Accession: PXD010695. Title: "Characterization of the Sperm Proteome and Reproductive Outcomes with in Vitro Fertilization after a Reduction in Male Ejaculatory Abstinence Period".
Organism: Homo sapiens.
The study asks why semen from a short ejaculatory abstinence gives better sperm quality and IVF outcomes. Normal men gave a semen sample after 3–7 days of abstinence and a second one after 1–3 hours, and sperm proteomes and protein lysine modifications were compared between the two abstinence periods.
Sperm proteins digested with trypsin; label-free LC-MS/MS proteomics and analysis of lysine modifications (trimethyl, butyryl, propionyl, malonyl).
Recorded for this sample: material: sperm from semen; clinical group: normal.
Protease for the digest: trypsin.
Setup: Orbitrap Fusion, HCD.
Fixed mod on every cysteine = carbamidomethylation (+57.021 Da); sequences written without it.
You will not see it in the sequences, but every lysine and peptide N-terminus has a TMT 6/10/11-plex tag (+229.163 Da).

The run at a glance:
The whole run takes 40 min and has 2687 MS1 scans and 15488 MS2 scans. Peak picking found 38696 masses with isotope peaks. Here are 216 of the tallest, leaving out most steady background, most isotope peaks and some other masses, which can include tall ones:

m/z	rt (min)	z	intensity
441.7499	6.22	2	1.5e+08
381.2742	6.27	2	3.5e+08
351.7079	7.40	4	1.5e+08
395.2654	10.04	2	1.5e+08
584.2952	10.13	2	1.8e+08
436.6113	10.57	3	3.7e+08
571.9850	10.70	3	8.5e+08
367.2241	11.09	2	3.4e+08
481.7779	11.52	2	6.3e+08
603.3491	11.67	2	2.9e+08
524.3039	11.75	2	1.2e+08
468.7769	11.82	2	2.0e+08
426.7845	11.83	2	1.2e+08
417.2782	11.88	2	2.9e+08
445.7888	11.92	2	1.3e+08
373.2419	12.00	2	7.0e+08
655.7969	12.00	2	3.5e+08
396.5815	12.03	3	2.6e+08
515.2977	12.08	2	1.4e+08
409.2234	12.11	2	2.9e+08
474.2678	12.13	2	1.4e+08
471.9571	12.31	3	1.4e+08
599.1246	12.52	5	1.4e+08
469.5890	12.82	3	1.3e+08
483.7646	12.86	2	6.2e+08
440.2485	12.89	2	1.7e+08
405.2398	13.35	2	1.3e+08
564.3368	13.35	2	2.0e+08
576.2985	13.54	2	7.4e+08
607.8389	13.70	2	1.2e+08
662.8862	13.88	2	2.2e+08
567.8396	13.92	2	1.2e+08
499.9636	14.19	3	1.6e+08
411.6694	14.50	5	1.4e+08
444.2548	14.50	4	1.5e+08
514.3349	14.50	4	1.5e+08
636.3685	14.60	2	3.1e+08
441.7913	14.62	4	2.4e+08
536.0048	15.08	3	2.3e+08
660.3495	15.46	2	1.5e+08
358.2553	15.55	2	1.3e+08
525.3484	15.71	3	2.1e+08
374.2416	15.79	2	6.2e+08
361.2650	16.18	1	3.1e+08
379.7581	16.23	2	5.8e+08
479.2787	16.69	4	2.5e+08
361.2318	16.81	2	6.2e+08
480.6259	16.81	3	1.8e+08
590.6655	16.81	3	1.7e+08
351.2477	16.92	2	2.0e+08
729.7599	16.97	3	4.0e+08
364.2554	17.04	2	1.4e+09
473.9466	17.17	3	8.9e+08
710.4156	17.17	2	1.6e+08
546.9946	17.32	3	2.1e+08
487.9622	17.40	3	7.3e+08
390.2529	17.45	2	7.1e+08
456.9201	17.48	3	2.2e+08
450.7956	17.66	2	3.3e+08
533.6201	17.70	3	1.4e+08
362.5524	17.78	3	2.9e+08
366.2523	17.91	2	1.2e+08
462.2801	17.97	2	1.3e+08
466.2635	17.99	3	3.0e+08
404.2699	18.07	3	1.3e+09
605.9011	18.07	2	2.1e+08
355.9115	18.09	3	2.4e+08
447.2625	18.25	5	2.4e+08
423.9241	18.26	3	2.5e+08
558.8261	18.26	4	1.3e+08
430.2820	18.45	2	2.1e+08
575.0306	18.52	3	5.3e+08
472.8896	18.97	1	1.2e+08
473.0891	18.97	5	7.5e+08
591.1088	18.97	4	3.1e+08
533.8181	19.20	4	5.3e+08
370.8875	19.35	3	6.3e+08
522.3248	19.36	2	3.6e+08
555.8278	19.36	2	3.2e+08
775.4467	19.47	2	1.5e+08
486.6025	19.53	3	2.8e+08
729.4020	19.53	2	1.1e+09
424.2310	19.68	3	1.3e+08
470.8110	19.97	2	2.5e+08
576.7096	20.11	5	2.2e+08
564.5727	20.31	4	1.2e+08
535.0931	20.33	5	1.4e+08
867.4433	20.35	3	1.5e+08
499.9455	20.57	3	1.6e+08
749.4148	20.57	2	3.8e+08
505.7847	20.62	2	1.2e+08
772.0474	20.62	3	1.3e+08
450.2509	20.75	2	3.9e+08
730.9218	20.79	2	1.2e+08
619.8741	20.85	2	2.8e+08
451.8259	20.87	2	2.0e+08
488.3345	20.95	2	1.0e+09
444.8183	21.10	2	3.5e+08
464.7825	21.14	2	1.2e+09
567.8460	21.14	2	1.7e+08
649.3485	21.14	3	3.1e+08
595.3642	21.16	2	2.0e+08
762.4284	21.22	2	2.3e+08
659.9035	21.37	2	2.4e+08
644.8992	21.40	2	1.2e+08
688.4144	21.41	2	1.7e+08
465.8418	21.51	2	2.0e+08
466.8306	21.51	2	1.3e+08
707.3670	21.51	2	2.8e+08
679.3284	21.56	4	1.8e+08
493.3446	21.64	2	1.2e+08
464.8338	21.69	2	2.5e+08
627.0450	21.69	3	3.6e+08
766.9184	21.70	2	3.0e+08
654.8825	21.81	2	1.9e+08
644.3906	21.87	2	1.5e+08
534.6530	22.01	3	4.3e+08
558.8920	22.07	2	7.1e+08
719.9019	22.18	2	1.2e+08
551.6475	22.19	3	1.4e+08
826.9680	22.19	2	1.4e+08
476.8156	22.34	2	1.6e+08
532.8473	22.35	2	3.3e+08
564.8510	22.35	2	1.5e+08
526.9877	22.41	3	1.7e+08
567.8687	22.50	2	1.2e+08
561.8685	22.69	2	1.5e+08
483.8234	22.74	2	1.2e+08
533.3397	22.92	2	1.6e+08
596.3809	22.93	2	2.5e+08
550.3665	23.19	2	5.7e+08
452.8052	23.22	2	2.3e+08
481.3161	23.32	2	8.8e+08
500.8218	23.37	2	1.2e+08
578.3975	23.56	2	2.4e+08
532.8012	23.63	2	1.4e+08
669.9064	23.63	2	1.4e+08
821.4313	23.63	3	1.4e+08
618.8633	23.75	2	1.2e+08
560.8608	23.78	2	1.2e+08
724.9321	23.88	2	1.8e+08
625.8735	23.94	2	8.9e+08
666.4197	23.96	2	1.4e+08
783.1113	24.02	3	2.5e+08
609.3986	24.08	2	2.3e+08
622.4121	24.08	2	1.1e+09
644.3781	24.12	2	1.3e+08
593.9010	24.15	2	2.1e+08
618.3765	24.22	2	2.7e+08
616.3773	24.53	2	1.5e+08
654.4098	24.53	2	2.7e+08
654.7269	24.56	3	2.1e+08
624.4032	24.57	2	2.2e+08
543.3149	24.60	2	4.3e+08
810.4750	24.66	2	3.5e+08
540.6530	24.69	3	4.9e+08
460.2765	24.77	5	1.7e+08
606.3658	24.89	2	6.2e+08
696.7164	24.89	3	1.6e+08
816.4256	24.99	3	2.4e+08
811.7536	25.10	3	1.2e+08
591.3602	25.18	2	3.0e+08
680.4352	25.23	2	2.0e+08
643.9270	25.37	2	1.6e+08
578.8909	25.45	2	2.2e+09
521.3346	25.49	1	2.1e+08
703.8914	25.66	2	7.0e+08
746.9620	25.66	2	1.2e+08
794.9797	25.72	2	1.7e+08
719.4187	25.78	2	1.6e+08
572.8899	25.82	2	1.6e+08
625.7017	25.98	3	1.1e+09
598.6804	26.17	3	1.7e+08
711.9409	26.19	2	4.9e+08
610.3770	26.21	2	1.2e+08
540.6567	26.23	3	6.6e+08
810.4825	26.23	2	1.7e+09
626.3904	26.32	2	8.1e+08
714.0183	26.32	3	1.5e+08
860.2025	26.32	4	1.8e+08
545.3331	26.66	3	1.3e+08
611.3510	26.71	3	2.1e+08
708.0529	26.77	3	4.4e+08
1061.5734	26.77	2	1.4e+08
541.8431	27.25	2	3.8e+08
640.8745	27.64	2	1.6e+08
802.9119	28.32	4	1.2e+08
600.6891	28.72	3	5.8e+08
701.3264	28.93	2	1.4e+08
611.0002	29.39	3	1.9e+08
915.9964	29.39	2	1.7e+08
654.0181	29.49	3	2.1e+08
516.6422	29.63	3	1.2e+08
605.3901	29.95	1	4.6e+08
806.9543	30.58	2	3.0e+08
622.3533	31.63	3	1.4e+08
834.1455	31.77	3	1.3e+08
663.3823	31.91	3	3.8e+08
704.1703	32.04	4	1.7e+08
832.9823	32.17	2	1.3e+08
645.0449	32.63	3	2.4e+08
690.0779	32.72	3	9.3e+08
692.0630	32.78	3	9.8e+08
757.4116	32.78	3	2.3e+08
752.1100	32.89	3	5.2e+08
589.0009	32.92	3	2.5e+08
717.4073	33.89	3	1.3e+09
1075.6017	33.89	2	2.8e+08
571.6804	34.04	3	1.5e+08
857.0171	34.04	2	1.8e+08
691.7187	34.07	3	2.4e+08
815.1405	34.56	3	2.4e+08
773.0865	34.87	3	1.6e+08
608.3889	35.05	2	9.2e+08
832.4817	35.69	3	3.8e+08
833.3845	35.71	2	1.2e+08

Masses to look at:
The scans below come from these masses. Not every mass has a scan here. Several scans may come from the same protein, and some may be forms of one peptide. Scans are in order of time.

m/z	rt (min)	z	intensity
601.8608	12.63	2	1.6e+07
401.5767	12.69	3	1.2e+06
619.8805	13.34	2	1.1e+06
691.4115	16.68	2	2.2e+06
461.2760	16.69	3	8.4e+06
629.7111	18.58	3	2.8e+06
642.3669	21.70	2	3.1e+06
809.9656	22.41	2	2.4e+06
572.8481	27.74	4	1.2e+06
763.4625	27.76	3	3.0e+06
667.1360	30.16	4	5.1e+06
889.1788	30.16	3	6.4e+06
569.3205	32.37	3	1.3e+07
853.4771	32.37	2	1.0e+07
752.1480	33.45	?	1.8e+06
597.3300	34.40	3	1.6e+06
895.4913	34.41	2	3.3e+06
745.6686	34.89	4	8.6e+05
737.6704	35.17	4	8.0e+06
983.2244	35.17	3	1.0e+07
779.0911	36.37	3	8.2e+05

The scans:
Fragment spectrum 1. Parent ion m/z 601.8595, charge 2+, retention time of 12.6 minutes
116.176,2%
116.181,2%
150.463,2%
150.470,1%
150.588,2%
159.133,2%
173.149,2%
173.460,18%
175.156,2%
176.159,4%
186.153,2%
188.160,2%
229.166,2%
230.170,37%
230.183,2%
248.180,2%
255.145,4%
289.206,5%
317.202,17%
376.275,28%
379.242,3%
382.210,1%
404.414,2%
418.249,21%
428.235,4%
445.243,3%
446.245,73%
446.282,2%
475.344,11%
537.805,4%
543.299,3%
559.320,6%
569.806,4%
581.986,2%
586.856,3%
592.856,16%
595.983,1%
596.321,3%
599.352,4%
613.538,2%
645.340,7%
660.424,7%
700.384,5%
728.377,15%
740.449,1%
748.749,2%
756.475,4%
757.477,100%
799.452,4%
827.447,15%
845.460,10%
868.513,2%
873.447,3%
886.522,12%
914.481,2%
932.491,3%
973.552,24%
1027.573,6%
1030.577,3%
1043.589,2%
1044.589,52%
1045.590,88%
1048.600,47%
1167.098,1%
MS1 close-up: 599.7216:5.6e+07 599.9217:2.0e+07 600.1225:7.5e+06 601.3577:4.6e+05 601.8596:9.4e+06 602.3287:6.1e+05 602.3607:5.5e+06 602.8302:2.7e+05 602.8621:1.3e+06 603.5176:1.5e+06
Top candidate: SEPGQVK
ID confidence: highly likely, 95%
Protein: Aldo-keto reductase family 1 member A1 (AKR1A1, P14550)
Fragment ions: 757.477 -> y5, 446.245 -> b2, 230.170 -> intact tag, 376.275 -> y1, 418.249 -> a2, 317.202 -> b1, 592.856 -> prec-H2O++, 728.377 -> b5, 827.447 -> b6, 886.522 -> y6, 475.344 -> y2, 660.424 -> y4, 289.206 -> a1, 700.384 -> a5, 428.235 -> b2-H2O, 799.452 -> a6, 379.242 -> y5++, 543.299 -> b3, 868.513 -> y6-H2O, 740.449 -> y5-NH3, 382.210 -> PGQV internal

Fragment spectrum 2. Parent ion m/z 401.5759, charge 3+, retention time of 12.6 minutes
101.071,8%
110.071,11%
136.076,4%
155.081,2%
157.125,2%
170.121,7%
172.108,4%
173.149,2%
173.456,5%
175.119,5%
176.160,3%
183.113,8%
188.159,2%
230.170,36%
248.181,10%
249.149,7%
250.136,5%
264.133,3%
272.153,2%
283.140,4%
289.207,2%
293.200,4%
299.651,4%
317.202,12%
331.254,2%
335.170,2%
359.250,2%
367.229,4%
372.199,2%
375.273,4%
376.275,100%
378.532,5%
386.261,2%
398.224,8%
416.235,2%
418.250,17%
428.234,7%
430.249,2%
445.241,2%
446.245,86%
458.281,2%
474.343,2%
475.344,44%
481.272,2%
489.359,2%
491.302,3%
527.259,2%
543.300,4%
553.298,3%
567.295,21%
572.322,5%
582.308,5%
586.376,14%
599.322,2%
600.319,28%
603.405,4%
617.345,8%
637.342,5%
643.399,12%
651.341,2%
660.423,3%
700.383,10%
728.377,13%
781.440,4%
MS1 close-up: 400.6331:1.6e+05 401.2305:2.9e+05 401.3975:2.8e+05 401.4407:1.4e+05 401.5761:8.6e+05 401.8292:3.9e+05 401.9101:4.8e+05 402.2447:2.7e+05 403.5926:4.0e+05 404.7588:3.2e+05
The same neutral mass as scan 1, at another charge and at about the same time. Shared peaks include scan 1's b1, b2, b3, b5, y1, y2 and y4.
Top candidate: SEPGQVK
ID confidence: almost certain, 99%
Protein: Aldo-keto reductase family 1 member A1 (AKR1A1, P14550)
Fragment ions: 376.275 -> y1, 446.245 -> b2, 475.344 -> y2, 230.170 -> intact tag, 600.319 -> b4, 418.250 -> a2, 586.376 -> y3-NH3, 728.377 -> b5, 317.202 -> b1, 643.399 -> y4-NH3, 700.383 -> a5, 101.071 -> imm Q, 428.234 -> b2-H2O, 572.322 -> a4, 582.308 -> b4-H2O, 603.405 -> y3, 543.300 -> b3, 283.140 -> PGQ internal, 660.423 -> y4, 359.250 -> y1-NH3, 289.207 -> a1, 155.081 -> PG internal

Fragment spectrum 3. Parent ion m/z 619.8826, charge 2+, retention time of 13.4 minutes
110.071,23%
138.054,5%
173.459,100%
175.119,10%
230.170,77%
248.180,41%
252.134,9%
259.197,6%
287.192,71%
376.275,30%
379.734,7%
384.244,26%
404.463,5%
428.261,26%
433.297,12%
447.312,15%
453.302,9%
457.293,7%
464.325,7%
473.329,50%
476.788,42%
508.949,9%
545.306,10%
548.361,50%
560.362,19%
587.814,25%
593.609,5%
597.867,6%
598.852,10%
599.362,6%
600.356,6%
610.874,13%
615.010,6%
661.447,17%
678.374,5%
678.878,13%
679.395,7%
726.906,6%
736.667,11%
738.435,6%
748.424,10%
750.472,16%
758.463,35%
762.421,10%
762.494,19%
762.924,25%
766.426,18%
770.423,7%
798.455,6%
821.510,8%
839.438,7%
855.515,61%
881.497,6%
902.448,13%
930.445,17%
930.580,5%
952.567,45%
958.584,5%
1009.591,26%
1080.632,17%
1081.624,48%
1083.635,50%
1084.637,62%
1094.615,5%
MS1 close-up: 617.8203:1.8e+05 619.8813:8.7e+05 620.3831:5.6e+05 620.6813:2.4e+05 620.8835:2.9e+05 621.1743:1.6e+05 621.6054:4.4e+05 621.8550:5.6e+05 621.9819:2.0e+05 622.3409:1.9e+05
Top candidate: GPPPTSPK
ID confidence: almost certain, 98%
Protein: EF-hand calcium-binding domain-containing protein 6 (EFCAB6, Q5THR3)
Fragment ions: 230.170 -> intact tag, 287.192 -> b1, 855.515 -> y6, 473.329 -> y2, 952.567 -> y7, 476.788 -> y7++, 758.463 -> y5, 376.275 -> y1, 384.244 -> b2, 428.261 -> y6++, 560.362 -> y3, 766.426 -> b6, 610.874 -> prec-H2O++, 748.424 -> b6-H2O, 453.302 -> a3, 679.395 -> b5, 379.734 -> y5++, 259.197 -> a1, 738.435 -> a6

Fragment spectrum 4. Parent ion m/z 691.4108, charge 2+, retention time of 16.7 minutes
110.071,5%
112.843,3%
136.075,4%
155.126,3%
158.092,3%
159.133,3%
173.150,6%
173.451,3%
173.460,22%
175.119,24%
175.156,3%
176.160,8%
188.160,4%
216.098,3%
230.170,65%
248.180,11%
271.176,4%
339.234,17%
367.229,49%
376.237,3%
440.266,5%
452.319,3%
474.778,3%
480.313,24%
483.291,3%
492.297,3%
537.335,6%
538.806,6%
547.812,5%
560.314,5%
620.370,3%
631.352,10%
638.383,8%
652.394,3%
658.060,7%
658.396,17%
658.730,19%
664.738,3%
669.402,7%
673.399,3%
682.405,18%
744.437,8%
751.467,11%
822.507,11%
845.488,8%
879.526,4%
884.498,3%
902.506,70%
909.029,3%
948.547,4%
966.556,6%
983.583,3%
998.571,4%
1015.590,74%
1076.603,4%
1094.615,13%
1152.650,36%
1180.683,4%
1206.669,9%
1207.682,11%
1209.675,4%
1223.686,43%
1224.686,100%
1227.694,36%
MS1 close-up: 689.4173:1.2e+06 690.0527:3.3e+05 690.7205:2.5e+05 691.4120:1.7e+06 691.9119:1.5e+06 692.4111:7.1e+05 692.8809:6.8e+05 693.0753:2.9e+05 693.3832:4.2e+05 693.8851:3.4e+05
Top candidate: HLGTLAGSQIR
ID confidence: almost certain, 99%
Protein: Aldehyde oxidase (AOX1, Q06278)
Fragment ions: 1015.590 -> y10, 902.506 -> y9, 230.170 -> intact tag, 367.229 -> b1, 480.313 -> b2, 175.119 -> y1, 682.405 -> prec-H2O++, 339.234 -> a1, 1094.615 -> b9, 822.507 -> b6, 751.467 -> b5, 631.352 -> y6, 744.437 -> y7, 845.488 -> y8, 638.383 -> b4, 537.335 -> b3, 966.556 -> b8, 538.806 -> b9-H2O++, 440.266 -> b7++, 547.812 -> b9++, 110.071 -> imm H, 560.314 -> y5, 879.526 -> b7, 998.571 -> y10-NH3, 271.176 -> y2-NH3, 948.547 -> b8-H2O, 1076.603 -> b9-H2O, 474.778 -> b8-H2O++, 158.092 -> y1-NH3, 884.498 -> y9-H2O, 620.370 -> b4-H2O, 452.319 -> a2, 376.237 -> b5++, 216.098 -> SQ internal

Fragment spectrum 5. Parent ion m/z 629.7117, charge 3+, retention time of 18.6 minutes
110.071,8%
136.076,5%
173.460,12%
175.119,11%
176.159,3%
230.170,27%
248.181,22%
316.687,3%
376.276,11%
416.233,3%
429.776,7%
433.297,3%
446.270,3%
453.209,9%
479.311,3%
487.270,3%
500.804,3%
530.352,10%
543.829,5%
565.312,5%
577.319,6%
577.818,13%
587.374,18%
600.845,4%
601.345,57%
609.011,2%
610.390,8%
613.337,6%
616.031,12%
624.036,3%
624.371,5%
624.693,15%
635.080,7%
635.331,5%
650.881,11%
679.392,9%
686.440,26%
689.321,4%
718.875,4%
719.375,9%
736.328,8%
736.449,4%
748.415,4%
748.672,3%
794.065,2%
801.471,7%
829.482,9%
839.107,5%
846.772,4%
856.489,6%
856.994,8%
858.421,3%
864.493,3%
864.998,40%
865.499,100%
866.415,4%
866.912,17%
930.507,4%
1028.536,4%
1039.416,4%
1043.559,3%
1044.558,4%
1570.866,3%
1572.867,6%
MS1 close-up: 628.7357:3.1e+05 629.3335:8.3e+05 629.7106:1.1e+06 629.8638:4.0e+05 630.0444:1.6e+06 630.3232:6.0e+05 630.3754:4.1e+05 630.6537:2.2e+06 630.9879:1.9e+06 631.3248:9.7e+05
Top candidate: GEALKEDVGPGK
ID confidence: almost certain, 99%
Protein: Aldo-keto reductase family 1 member A1 (AKR1A1, P14550)
Fragment ions: 601.345 -> b7++, 230.170 -> intact tag, 686.440 -> y5, 587.374 -> y4, 650.881 -> b8++, 376.276 -> y1, 530.352 -> y3, 679.392 -> b9++, 801.471 -> y6, 543.829 -> b6++, 624.371 -> prec-NH3+++ M+1, 736.449 -> y10++, 930.507 -> y7, 433.297 -> y2, 416.233 -> b2, 624.036 -> prec-NH3+++, 479.311 -> b5++, 487.270 -> b3

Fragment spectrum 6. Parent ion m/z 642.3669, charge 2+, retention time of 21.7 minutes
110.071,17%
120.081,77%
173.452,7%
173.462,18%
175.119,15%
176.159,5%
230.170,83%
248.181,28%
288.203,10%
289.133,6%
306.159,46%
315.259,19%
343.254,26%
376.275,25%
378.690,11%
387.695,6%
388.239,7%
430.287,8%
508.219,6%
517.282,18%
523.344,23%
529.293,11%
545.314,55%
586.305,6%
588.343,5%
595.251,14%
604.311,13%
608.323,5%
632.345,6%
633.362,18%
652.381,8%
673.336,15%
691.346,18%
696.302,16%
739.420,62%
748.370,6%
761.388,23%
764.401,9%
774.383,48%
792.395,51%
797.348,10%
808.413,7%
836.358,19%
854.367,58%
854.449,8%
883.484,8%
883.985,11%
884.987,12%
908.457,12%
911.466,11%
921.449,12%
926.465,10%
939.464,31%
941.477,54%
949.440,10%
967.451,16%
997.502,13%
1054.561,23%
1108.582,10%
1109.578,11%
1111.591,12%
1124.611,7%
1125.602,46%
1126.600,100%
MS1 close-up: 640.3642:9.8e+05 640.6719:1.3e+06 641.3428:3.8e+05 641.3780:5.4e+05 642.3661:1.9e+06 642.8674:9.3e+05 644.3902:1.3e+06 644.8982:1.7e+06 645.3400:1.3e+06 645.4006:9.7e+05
Top candidate: LSDSEFK
ID confidence: almost certain, 99%
Protein: EF-hand calcium-binding domain-containing protein 6 (EFCAB6, Q5THR3)
Fragment ions: 230.170 -> intact tag, 120.081 -> imm F, 739.420 -> y4, 545.314 -> b3, 941.477 -> y6, 343.254 -> b1, 376.275 -> y1, 523.344 -> y2, 761.388 -> b5, 315.259 -> a1, 633.362 -> prec-H2O++, 908.457 -> b6, 430.287 -> b2, 854.449 -> y5, 652.381 -> y3, 632.345 -> b4

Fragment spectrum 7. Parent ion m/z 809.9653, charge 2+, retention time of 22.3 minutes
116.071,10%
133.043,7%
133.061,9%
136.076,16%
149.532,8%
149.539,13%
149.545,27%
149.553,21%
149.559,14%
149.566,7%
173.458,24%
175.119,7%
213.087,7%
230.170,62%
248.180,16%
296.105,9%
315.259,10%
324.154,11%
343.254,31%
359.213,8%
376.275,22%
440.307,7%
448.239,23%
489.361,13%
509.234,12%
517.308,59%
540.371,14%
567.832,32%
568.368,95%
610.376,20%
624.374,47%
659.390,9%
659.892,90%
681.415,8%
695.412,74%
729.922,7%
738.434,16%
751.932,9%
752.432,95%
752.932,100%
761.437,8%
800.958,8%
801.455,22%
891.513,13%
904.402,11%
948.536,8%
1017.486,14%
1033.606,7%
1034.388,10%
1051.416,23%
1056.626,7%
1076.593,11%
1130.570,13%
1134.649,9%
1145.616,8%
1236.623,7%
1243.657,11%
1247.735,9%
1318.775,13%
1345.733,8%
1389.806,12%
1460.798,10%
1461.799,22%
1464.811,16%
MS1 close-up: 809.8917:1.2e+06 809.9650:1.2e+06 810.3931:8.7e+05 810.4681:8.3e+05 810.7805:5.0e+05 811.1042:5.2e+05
Top candidate: EECQQLIIK
ID confidence: highly likely, 90%
Protein: EF-hand calcium-binding domain-containing protein 6 (EFCAB6, Q5THR3)
Fragment ions: 230.170 -> intact tag, 801.455 -> prec-NH3++, 376.275 -> y1, 1017.486 -> b6, 1130.570 -> b7, 489.361 -> y2, 904.402 -> b5, 1243.657 -> b8, 800.958 -> prec-H2O++, 359.213 -> b1, 133.043 -> imm C(cam)
Likely co-fragmented peptide: LPQPPEGQCYSN [z=2] - 133.061 -> y1, 440.307 -> b2, 568.368 -> b3, 891.513 -> b6, 948.536 -> b7, 1051.416 -> y9, 1076.593 -> b8, 1236.623 -> b9

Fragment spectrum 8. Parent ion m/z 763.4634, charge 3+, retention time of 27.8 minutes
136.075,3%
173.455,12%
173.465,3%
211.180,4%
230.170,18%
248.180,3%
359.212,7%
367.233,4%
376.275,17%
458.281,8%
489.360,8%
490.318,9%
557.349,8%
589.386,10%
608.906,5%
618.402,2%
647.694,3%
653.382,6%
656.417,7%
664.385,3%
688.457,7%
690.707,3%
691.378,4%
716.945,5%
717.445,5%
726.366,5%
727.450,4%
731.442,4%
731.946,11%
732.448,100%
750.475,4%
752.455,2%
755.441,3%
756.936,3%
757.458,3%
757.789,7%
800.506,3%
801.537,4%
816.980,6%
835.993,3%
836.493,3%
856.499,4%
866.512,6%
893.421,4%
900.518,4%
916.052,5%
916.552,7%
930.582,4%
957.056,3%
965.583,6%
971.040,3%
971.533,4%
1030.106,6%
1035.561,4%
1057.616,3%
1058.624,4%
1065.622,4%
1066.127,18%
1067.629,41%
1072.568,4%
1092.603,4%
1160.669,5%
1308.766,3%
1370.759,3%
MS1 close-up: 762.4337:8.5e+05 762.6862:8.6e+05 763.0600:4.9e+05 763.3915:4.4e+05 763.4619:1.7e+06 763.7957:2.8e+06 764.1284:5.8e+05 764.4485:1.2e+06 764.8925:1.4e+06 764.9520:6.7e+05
Top candidate: EVVVAESELQKELK
ID confidence: almost certain, 99%
Protein: Protein DPCD (DPCD, Q9BVM2)
Fragment ions: 230.170 -> intact tag, 376.275 -> y1, 489.360 -> y2, 557.349 -> b3, 458.281 -> b2, 916.552 -> y12++ M+1, 656.417 -> b4, 757.789 -> prec-NH3+++, 359.212 -> b1, 866.512 -> y11++, 816.980 -> y10++, 965.583 -> y13++, 717.445 -> y8++ M+1, 608.906 -> y6++, 716.945 -> y8++, 916.052 -> y12++, 856.499 -> b6, 1072.568 -> b8, 900.518 -> b12++, 727.450 -> b5, 757.458 -> prec-H2O+++, 957.056 -> b13++, 836.493 -> b11++ M+1, 835.993 -> b11++, 618.402 -> y3

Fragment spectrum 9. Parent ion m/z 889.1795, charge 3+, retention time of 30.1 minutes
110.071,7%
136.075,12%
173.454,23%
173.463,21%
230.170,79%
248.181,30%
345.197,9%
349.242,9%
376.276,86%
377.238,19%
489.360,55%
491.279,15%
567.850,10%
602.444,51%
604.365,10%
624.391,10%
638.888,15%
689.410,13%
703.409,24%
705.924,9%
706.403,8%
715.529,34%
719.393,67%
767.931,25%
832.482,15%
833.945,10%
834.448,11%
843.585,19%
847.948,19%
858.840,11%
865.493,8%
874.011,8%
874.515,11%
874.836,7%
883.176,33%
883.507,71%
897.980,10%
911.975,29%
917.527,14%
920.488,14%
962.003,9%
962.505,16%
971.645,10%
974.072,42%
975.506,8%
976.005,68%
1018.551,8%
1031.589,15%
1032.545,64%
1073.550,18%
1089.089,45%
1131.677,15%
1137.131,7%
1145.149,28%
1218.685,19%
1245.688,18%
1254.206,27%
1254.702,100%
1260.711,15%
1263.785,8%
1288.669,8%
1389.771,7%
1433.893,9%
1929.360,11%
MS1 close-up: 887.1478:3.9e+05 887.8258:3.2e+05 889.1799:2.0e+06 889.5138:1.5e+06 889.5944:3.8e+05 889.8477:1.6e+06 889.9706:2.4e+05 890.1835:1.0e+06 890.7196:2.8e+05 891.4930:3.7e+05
Top candidate: FNLDISKEECQQLIIK
ID confidence: almost certain, 99%
Protein: EF-hand calcium-binding domain-containing protein 6 (EFCAB6, Q5THR3)
Fragment ions: 376.276 -> y1, 230.170 -> intact tag, 883.507 -> prec-NH3+++, 976.005 -> b12++, 719.393 -> b4, 1032.545 -> b13++, 489.360 -> y2, 602.444 -> y3, 1089.089 -> b14++, 974.072 -> y12++, 715.529 -> y4, 883.176 -> prec-H2O+++, 911.975 -> b11++, 1145.149 -> y15++, 767.931 -> b9++, 703.409 -> b8++, 843.585 -> y5, 847.948 -> b10++, 377.238 -> b1, 638.888 -> b7++, 1131.677 -> y7, 1031.589 -> y13++, 491.279 -> b2, 832.482 -> b5, 1260.711 -> y8, 917.527 -> y11++, 874.515 -> y10++ M+1, 971.645 -> y6, 604.365 -> b3, 349.242 -> a1, 865.493 -> y10-NH3++, 874.011 -> y10++, 1389.771 -> y9

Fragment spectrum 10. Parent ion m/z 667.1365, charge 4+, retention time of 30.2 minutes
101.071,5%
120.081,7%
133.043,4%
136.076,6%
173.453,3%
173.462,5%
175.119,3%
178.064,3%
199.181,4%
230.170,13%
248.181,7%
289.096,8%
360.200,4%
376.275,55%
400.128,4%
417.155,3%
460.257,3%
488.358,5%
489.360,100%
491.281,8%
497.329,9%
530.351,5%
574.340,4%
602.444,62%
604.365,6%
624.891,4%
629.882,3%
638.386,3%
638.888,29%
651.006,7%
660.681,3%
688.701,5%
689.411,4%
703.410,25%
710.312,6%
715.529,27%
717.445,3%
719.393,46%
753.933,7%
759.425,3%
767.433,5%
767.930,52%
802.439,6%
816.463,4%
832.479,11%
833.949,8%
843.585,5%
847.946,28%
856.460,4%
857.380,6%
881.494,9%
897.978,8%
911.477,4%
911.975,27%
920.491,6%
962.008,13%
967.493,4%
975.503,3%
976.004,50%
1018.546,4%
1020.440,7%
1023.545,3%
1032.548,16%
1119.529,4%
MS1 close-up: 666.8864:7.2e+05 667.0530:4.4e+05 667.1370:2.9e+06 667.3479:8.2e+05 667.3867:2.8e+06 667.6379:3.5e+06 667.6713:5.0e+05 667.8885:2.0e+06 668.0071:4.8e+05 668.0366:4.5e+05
The same neutral mass as scan 9, in a different charge state and at about the same time. Shared peaks include scan 9's b11++, b12++, b13++, y1, y2, y3, y4 and y5.
Top candidate: FNLDISKEECQQLIIK
ID confidence: almost certain, 99%
Protein: EF-hand calcium-binding domain-containing protein 6 (EFCAB6, Q5THR3)
Fragment ions: 489.360 -> y2, 602.444 -> y3, 376.275 -> y1, 767.930 -> b9++, 976.004 -> b12++, 719.393 -> b4, 638.888 -> b7++, 847.946 -> b10++, 715.529 -> y4, 911.975 -> b11++, 703.410 -> b8++, 1032.548 -> b13++, 230.170 -> intact tag, 832.479 -> b5, 491.281 -> b2, 289.096 -> CQ internal, 120.081 -> imm F, 604.365 -> b3, 843.585 -> y5, 101.071 -> imm Q, 133.043 -> imm C(cam), 967.493 -> b12-NH3++, 574.340 -> SKE internal, 417.155 -> CQQ internal, 1023.545 -> b13-H2O++, 629.882 -> b7-H2O++

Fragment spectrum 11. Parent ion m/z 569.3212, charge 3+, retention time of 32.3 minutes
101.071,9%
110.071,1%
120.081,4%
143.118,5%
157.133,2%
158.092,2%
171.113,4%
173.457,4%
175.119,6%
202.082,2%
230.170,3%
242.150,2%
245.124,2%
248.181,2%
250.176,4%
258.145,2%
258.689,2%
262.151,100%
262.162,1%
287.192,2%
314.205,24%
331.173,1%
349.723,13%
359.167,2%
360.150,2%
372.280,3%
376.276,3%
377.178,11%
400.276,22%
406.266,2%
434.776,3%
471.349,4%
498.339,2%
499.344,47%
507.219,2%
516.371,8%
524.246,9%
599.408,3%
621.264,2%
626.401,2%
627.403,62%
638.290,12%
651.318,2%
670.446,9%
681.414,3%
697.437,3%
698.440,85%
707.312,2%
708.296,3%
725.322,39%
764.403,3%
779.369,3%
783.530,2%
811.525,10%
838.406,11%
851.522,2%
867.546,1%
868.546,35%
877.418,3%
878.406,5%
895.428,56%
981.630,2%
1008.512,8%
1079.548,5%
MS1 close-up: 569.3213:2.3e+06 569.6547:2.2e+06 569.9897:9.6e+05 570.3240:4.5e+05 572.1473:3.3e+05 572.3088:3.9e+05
Top candidate: GLVQALGLSNFN[Deamidated]SR
ID confidence: almost certain, 99%
Protein: Aldo-keto reductase family 1 member A1 (AKR1A1, P14550)
Fragment ions: 262.151 -> y2, 698.440 -> b5, 627.403 -> b4, 895.428 -> y8, 499.344 -> b3, 725.322 -> y6, 868.546 -> b7, 400.276 -> b2, 638.290 -> y5, 377.178 -> y3, 838.406 -> y7, 811.525 -> b6, 524.246 -> y4, 670.446 -> a5, 101.071 -> imm Q, 1008.512 -> y9, 175.119 -> y1, 143.118 -> LG-CO internal, 1079.548 -> y10, 878.406 -> y8-NH3, 120.081 -> imm F, 471.349 -> a3, 171.113 -> LG internal, 877.418 -> y8-H2O, 599.408 -> a4, 372.280 -> a2, 230.170 -> intact tag, 681.414 -> b5-NH3, 708.296 -> y6-NH3, 359.167 -> y3-H2O, 202.082 -> SN internal, 242.150 -> ALG internal, 851.522 -> b7-NH3, 621.264 -> y5-NH3, 245.124 -> y2-NH3, 707.312 -> y6-H2O, 158.092 -> y1-NH3, 360.150 -> y3-NH3, 258.145 -> GLS internal, 783.530 -> a6, 981.630 -> b8, 287.192 -> b1, 507.219 -> y4-NH3

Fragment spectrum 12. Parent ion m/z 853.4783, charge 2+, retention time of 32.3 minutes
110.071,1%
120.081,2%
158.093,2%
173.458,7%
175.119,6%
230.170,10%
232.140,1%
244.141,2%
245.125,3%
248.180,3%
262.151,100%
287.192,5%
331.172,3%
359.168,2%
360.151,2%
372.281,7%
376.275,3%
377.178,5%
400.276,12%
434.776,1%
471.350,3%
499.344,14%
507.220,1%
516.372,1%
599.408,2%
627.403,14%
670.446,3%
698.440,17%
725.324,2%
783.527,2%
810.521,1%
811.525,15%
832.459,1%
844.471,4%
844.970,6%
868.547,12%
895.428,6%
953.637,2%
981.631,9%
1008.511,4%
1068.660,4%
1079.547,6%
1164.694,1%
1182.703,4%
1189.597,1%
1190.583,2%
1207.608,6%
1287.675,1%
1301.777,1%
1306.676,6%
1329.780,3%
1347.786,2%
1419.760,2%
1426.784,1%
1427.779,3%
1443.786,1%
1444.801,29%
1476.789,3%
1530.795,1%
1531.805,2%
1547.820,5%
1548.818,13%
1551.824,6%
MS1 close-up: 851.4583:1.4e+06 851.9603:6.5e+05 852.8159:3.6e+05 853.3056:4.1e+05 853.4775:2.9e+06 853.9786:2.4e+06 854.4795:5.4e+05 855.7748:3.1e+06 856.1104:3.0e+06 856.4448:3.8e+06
Same neutral mass as scan 11, in a different charge state and at about the same time. Recurring here: scan 11's b8, y1, y2, y3, y6, y8, y9 and y10.
Top candidate: GLVQALGLSNFN[Deamidated]SR
ID confidence: almost certain, 99%
Protein: Aldo-keto reductase family 1 member A1 (AKR1A1, P14550)
Fragment ions: 262.151 -> y2, 1444.801 -> b12, 698.440 -> b5, 811.525 -> b6, 627.403 -> b4, 499.344 -> b3, 868.547 -> b7, 400.276 -> b2, 230.170 -> intact tag, 981.631 -> b8, 372.281 -> a2, 1079.547 -> y10, 175.119 -> y1, 895.428 -> y8, 1207.608 -> y11, 844.970 -> prec-NH3++, 1306.676 -> y12, 377.178 -> y3, 287.192 -> b1, 1008.511 -> y9, 1068.660 -> b9, 844.471 -> prec-H2O++, 1182.703 -> b10, 245.125 -> y2-NH3, 1427.779 -> b12-NH3, 471.350 -> a3, 670.446 -> a5, 1329.780 -> b11, 359.168 -> y3-H2O, 725.324 -> y6, 120.081 -> imm F, 953.637 -> a8, 1190.583 -> y11-NH3, 783.527 -> a6, 360.151 -> y3-NH3, 244.141 -> y2-H2O, 158.093 -> y1-NH3, 599.408 -> a4, 1419.760 -> y13, 507.220 -> y4-NH3, 1301.777 -> a11, 1164.694 -> b10-H2O, 1189.597 -> y11-H2O, 1426.784 -> b12-H2O

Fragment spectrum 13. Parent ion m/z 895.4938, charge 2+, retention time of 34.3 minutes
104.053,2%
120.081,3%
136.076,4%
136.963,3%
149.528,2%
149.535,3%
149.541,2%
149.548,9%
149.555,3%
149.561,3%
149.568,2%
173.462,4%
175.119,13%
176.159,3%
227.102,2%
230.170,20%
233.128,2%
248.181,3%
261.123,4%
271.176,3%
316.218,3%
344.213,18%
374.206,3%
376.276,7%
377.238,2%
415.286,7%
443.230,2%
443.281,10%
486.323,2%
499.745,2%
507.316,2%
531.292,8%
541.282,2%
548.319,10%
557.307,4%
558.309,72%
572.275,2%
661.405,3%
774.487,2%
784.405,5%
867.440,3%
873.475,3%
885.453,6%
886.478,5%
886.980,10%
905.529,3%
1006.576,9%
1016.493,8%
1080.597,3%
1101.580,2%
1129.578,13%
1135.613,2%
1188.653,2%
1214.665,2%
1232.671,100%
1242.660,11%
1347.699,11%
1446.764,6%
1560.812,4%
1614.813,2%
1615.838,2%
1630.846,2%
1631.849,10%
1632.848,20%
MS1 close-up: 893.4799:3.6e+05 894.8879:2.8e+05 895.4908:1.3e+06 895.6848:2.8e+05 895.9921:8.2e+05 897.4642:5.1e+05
Top candidate: NVDPETMLLPYLR
ID confidence: almost certain, 99%
Protein: Aldehyde oxidase (AOX1, Q06278)
Fragment ions: 1232.671 -> y10, 558.309 -> b3, 230.170 -> intact tag, 344.213 -> b1, 175.119 -> y1, 1129.578 -> b8, 1242.660 -> b9, 1347.699 -> y11, 548.319 -> y4, 886.980 -> prec-NH3++, 443.281 -> b2, 1006.576 -> y8, 1016.493 -> b7, 531.292 -> y4-NH3, 415.286 -> a2, 885.453 -> b6, 1446.764 -> y12, 784.405 -> b5, 886.478 -> prec-H2O++, 136.076 -> imm Y, 261.123 -> PY internal, 316.218 -> a1, 905.529 -> y7, 661.405 -> y5, 867.440 -> b6-H2O, 271.176 -> y2-NH3, 374.206 -> LPY internal, 541.282 -> b3-NH3, 774.487 -> y6, 1214.665 -> y10-H2O, 104.053 -> imm M, 227.102 -> PE internal, 572.275 -> PETML internal, 1135.613 -> y9, 233.128 -> PY-CO internal, 1101.580 -> a8

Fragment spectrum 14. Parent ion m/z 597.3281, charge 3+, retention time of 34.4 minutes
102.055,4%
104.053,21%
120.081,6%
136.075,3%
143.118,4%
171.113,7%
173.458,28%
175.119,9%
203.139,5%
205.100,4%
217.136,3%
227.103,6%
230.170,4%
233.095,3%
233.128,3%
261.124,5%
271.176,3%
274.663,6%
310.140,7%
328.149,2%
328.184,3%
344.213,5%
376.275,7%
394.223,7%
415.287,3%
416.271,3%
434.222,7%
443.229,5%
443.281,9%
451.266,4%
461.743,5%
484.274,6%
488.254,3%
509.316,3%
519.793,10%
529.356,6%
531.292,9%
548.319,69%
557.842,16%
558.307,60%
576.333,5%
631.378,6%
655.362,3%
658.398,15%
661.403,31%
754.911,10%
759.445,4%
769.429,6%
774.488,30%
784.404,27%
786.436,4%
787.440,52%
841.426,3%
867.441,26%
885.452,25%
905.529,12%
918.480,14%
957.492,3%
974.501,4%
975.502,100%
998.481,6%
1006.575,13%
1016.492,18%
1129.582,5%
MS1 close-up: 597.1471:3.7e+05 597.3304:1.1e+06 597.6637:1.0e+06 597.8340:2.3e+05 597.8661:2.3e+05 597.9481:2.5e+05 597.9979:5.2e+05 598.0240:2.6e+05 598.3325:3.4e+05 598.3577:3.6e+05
Same neutral mass as scan 13, in a different charge state and at about the same time. Shared peaks include that scan's b7, b8, y1, y4, y5, y6, y7 and y8.
Top candidate: NVDPETMLLPYLR
ID confidence: almost certain, 99%
Protein: Aldehyde oxidase (AOX1, Q06278)
Fragment ions: 548.319 -> y4, 558.307 -> b3, 661.403 -> y5, 774.488 -> y6, 784.404 -> b5, 867.441 -> b6-H2O, 885.452 -> b6, 104.053 -> imm M, 1016.492 -> b7, 1006.575 -> y8, 905.529 -> y7, 175.119 -> y1, 443.281 -> b2, 531.292 -> y4-NH3, 310.140 -> PET-H2O internal, 998.481 -> b7-H2O, 227.103 -> PE internal, 274.663 -> y4++, 1129.582 -> b8, 261.124 -> PY internal, 344.213 -> b1, 102.055 -> imm E, 230.170 -> intact tag, 205.100 -> TM-CO internal, 451.266 -> y3, 271.176 -> y2-NH3, 233.128 -> PY-CO internal, 136.075 -> imm Y, 655.362 -> b4, 415.287 -> a2, 233.095 -> TM internal, 328.149 -> PET internal

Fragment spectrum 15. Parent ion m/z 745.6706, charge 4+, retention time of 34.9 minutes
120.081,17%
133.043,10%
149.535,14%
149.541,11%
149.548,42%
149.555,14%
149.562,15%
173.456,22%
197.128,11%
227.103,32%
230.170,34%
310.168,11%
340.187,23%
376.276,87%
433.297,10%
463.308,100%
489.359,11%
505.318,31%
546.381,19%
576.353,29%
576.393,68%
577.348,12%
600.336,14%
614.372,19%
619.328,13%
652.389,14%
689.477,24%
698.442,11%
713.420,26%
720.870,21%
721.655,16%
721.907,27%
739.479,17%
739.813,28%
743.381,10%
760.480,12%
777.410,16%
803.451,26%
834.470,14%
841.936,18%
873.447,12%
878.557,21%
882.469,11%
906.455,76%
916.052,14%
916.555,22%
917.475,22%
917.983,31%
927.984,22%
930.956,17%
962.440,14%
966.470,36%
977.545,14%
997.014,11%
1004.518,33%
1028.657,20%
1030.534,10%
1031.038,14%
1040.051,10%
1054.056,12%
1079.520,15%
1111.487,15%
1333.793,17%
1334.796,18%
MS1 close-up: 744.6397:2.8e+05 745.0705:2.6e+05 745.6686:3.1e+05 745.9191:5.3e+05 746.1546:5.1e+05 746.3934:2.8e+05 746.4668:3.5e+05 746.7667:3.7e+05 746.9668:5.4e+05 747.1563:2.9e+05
Top candidate: AW[Dioxidation]RDPDEPVLLEEPVVLALAEK
ID confidence: less likely, 35%
Protein: Aldo-keto reductase family 1 member A1 (AKR1A1, P14550), if the peptide is right
Fragment ions: 376.276 -> y1, 906.455 -> b13++, 230.170 -> intact tag, 1004.518 -> b15++, 505.318 -> y2, 576.353 -> y3, 916.555 -> y15-NH3++, 720.870 -> b10++, 841.936 -> b12++, 777.410 -> b11++, 916.052 -> y15-H2O++, 760.480 -> y5, 1054.056 -> b16++

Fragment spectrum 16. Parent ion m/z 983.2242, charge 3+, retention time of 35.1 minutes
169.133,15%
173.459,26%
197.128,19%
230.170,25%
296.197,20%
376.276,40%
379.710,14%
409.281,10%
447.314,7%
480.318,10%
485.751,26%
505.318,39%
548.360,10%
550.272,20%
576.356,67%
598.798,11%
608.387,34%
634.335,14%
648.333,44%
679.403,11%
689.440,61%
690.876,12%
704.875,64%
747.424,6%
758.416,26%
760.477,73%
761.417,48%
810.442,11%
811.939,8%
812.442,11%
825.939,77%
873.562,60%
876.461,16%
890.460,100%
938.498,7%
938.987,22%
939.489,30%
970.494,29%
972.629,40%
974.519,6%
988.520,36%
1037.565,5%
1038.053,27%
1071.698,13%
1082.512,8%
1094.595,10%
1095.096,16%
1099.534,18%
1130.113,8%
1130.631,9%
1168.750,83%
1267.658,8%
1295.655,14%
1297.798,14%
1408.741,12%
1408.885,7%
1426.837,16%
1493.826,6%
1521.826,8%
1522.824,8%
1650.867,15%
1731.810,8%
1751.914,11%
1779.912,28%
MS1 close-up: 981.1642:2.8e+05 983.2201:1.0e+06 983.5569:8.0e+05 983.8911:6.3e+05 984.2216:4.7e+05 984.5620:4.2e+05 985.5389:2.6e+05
Top candidate: AWRDPDEPVLLEEPVVLALAEK
ID confidence: almost certain, 99%
Protein: Aldo-keto reductase family 1 member A1 (AKR1A1, P14550)
Fragment ions: 890.460 -> b13++, 1168.750 -> y9, 825.939 -> b12++, 760.477 -> y5, 576.356 -> y3, 704.875 -> b10++, 689.440 -> y4, 873.562 -> y6, 761.417 -> b11++, 648.333 -> b9++, 376.276 -> y1, 972.629 -> y7, 505.318 -> y2, 988.520 -> b15++, 939.489 -> b14++ M+1, 970.494 -> b6, 1779.912 -> b13, 1038.053 -> b16++, 485.751 -> b6++, 758.416 -> b4, 230.170 -> intact tag, 938.987 -> b14++, 296.197 -> PVV internal, 550.272 -> b7++, 197.128 -> PV internal, 1099.534 -> b7, 1095.096 -> b17++ M+1, 1426.837 -> y11, 1650.867 -> b12, 169.133 -> PV-CO internal, 1297.798 -> y10, 1295.655 -> b9, 379.710 -> b4++, 1071.698 -> y8, 1408.741 -> b10, 598.798 -> b8++, 1751.914 -> a13, 1094.595 -> b17++, 409.281 -> PVVL internal, 480.318 -> PVVLA internal, 1522.824 -> b11 M+1, 1130.113 -> b18++, 1267.658 -> a9, 1521.826 -> b11, 1082.512 -> b7-NH3, 1493.826 -> a11

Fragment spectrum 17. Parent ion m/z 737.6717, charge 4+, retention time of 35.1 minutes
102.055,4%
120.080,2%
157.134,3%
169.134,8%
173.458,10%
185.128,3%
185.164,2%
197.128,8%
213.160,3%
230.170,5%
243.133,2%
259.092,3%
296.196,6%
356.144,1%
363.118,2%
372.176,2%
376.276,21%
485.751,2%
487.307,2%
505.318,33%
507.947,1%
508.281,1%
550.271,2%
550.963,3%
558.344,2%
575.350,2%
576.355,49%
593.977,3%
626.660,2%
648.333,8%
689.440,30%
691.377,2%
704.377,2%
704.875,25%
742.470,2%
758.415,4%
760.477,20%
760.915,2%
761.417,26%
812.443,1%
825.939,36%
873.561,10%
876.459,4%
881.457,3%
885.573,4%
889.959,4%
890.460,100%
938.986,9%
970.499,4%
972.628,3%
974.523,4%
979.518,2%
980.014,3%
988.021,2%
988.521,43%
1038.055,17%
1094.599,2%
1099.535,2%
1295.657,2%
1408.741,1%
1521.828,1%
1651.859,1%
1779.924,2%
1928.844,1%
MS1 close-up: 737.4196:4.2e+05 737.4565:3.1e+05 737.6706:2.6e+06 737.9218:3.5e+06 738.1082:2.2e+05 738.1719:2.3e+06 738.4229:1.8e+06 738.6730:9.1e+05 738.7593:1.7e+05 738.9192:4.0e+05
Same neutral mass as scan 16, in a different charge state and at about the same time. Shared peaks include that scan's b17++, y1, y2, y3, y4, y5, y6 and y7.
Top candidate: AWRDPDEPVLLEEPVVLALAEK
ID confidence: almost certain, 99%
Protein: Aldo-keto reductase family 1 member A1 (AKR1A1, P14550)
Fragment ions: 890.460 -> b13++, 576.355 -> y3, 988.521 -> b15++, 825.939 -> b12++, 505.318 -> y2, 689.440 -> y4, 761.417 -> b11++, 704.875 -> b10++, 376.276 -> y1, 760.477 -> y5, 1038.055 -> b16++, 873.561 -> y6, 938.986 -> b14++, 197.128 -> PV internal, 169.134 -> PV-CO internal, 648.333 -> b9++, 296.196 -> PVV internal, 230.170 -> intact tag, 970.499 -> b6, 102.055 -> imm E, 758.415 -> b4, 972.628 -> y7, 980.014 -> b15-NH3++, 185.128 -> LA internal, 881.457 -> b13-H2O++, 259.092 -> EE internal, 157.134 -> LA-CO internal, 213.160 -> VL internal, 558.344 -> y3-H2O, 1295.657 -> b9, 1779.924 -> b13, 979.518 -> b15-H2O++, 1099.535 -> b7, 487.307 -> y2-H2O, 1094.599 -> b17++, 185.164 -> VL-CO internal, 243.133 -> LE internal, 372.176 -> LEE internal, 485.751 -> b6++, 742.470 -> y5-H2O, 550.271 -> b7++, 1408.741 -> b10, 1521.828 -> b11, 356.144 -> EEP internal

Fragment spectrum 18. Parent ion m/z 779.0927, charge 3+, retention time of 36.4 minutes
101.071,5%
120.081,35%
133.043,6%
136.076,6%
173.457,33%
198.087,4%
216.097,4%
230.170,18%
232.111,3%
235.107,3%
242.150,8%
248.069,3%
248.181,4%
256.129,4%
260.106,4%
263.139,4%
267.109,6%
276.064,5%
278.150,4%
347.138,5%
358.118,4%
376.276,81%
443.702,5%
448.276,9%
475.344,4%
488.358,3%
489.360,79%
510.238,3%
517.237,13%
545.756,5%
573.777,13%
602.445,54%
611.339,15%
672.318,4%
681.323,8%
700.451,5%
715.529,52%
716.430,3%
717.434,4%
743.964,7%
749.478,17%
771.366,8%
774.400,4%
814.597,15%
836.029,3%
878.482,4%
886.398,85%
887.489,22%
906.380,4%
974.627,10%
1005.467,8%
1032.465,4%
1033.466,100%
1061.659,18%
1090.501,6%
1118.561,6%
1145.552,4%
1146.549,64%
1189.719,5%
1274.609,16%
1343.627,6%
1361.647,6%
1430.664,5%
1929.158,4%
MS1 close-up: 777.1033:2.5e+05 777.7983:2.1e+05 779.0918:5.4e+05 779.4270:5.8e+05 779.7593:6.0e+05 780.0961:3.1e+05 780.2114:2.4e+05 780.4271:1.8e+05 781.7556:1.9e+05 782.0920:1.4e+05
Top candidate: FAYCDFIQSCVLLLK
ID confidence: almost certain, 99%
Protein: EF-hand calcium-binding domain-containing protein 6 (EFCAB6, Q5THR3)
Fragment ions: 1033.466 -> b6, 886.398 -> b5, 376.276 -> y1, 489.360 -> y2, 1146.549 -> b7, 602.445 -> y3, 715.529 -> y4, 120.081 -> imm F, 1061.659 -> y7, 230.170 -> intact tag, 1274.609 -> b8, 814.597 -> y5, 611.339 -> b3, 974.627 -> y6, 448.276 -> b2, 242.150 -> IQ internal, 1005.467 -> a6, 771.366 -> b4, 1361.647 -> b9, 136.076 -> imm Y, 1118.561 -> a7, 1343.627 -> b9-H2O, 133.043 -> imm C(cam), 1189.719 -> y8, 101.071 -> imm Q, 276.064 -> CD internal, 347.138 -> SCV internal, 198.087 -> QS-H2O internal, 260.106 -> CV internal, 216.097 -> QS internal, 248.069 -> SC internal, 235.107 -> AY internal, 716.430 -> y10-H2O++, 232.111 -> CV-CO internal

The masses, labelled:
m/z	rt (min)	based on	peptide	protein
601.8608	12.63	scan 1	SEPGQVK	AKR1A1
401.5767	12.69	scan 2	SEPGQVK	AKR1A1
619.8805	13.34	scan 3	GPPPTSPK	EFCAB6
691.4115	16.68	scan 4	HLGTLAGSQIR	AOX1
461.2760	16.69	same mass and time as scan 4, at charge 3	HLGTLAGSQIR	AOX1
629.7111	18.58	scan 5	GEALKEDVGPGK	AKR1A1
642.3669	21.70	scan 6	LSDSEFK	EFCAB6
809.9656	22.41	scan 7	EECQQLIIK	EFCAB6
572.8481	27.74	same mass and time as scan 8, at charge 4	EVVVAESELQKELK	DPCD
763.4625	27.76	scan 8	EVVVAESELQKELK	DPCD
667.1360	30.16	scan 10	FNLDISKEECQQLIIK	EFCAB6
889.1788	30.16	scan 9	FNLDISKEECQQLIIK	EFCAB6
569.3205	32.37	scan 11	GLVQALGLSNFN[Deamidated]SR	AKR1A1
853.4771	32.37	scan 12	GLVQALGLSNFN[Deamidated]SR	AKR1A1
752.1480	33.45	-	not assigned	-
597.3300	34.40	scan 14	NVDPETMLLPYLR	AOX1
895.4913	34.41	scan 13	NVDPETMLLPYLR	AOX1
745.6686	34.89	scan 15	AW[Dioxidation]RDPDEPVLLEEPVVLALAEK (only a guess)	AKR1A1, if the peptide is right
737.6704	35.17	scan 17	AWRDPDEPVLLEEPVVLALAEK	AKR1A1
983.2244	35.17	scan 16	AWRDPDEPVLLEEPVVLALAEK	AKR1A1
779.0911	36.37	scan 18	FAYCDFIQSCVLLLK	EFCAB6

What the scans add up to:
- Scans 1, 2, 5, 11, 12, 16 and 17: 4 peptides of Aldo-keto reductase family 1 member A1 (AKR1A1, P14550). These scans cover residues 24-30, 57-68, 154-167 and 219-240 of its 325 residues. Scan 15 may belong here too.
- Scans 3, 6, 7, 9, 10 and 18: 5 peptides of EF-hand calcium-binding domain-containing protein 6 (EFCAB6, Q5THR3). These scans cover residues 439-445, 1152-1159, 1355-1370 and 1379-1393 of its 1501 residues.
- Scans 4, 13 and 14: 2 peptides of Aldehyde oxidase (AOX1, Q06278). These scans cover residues 20-32 and 340-350 of its 1338 residues.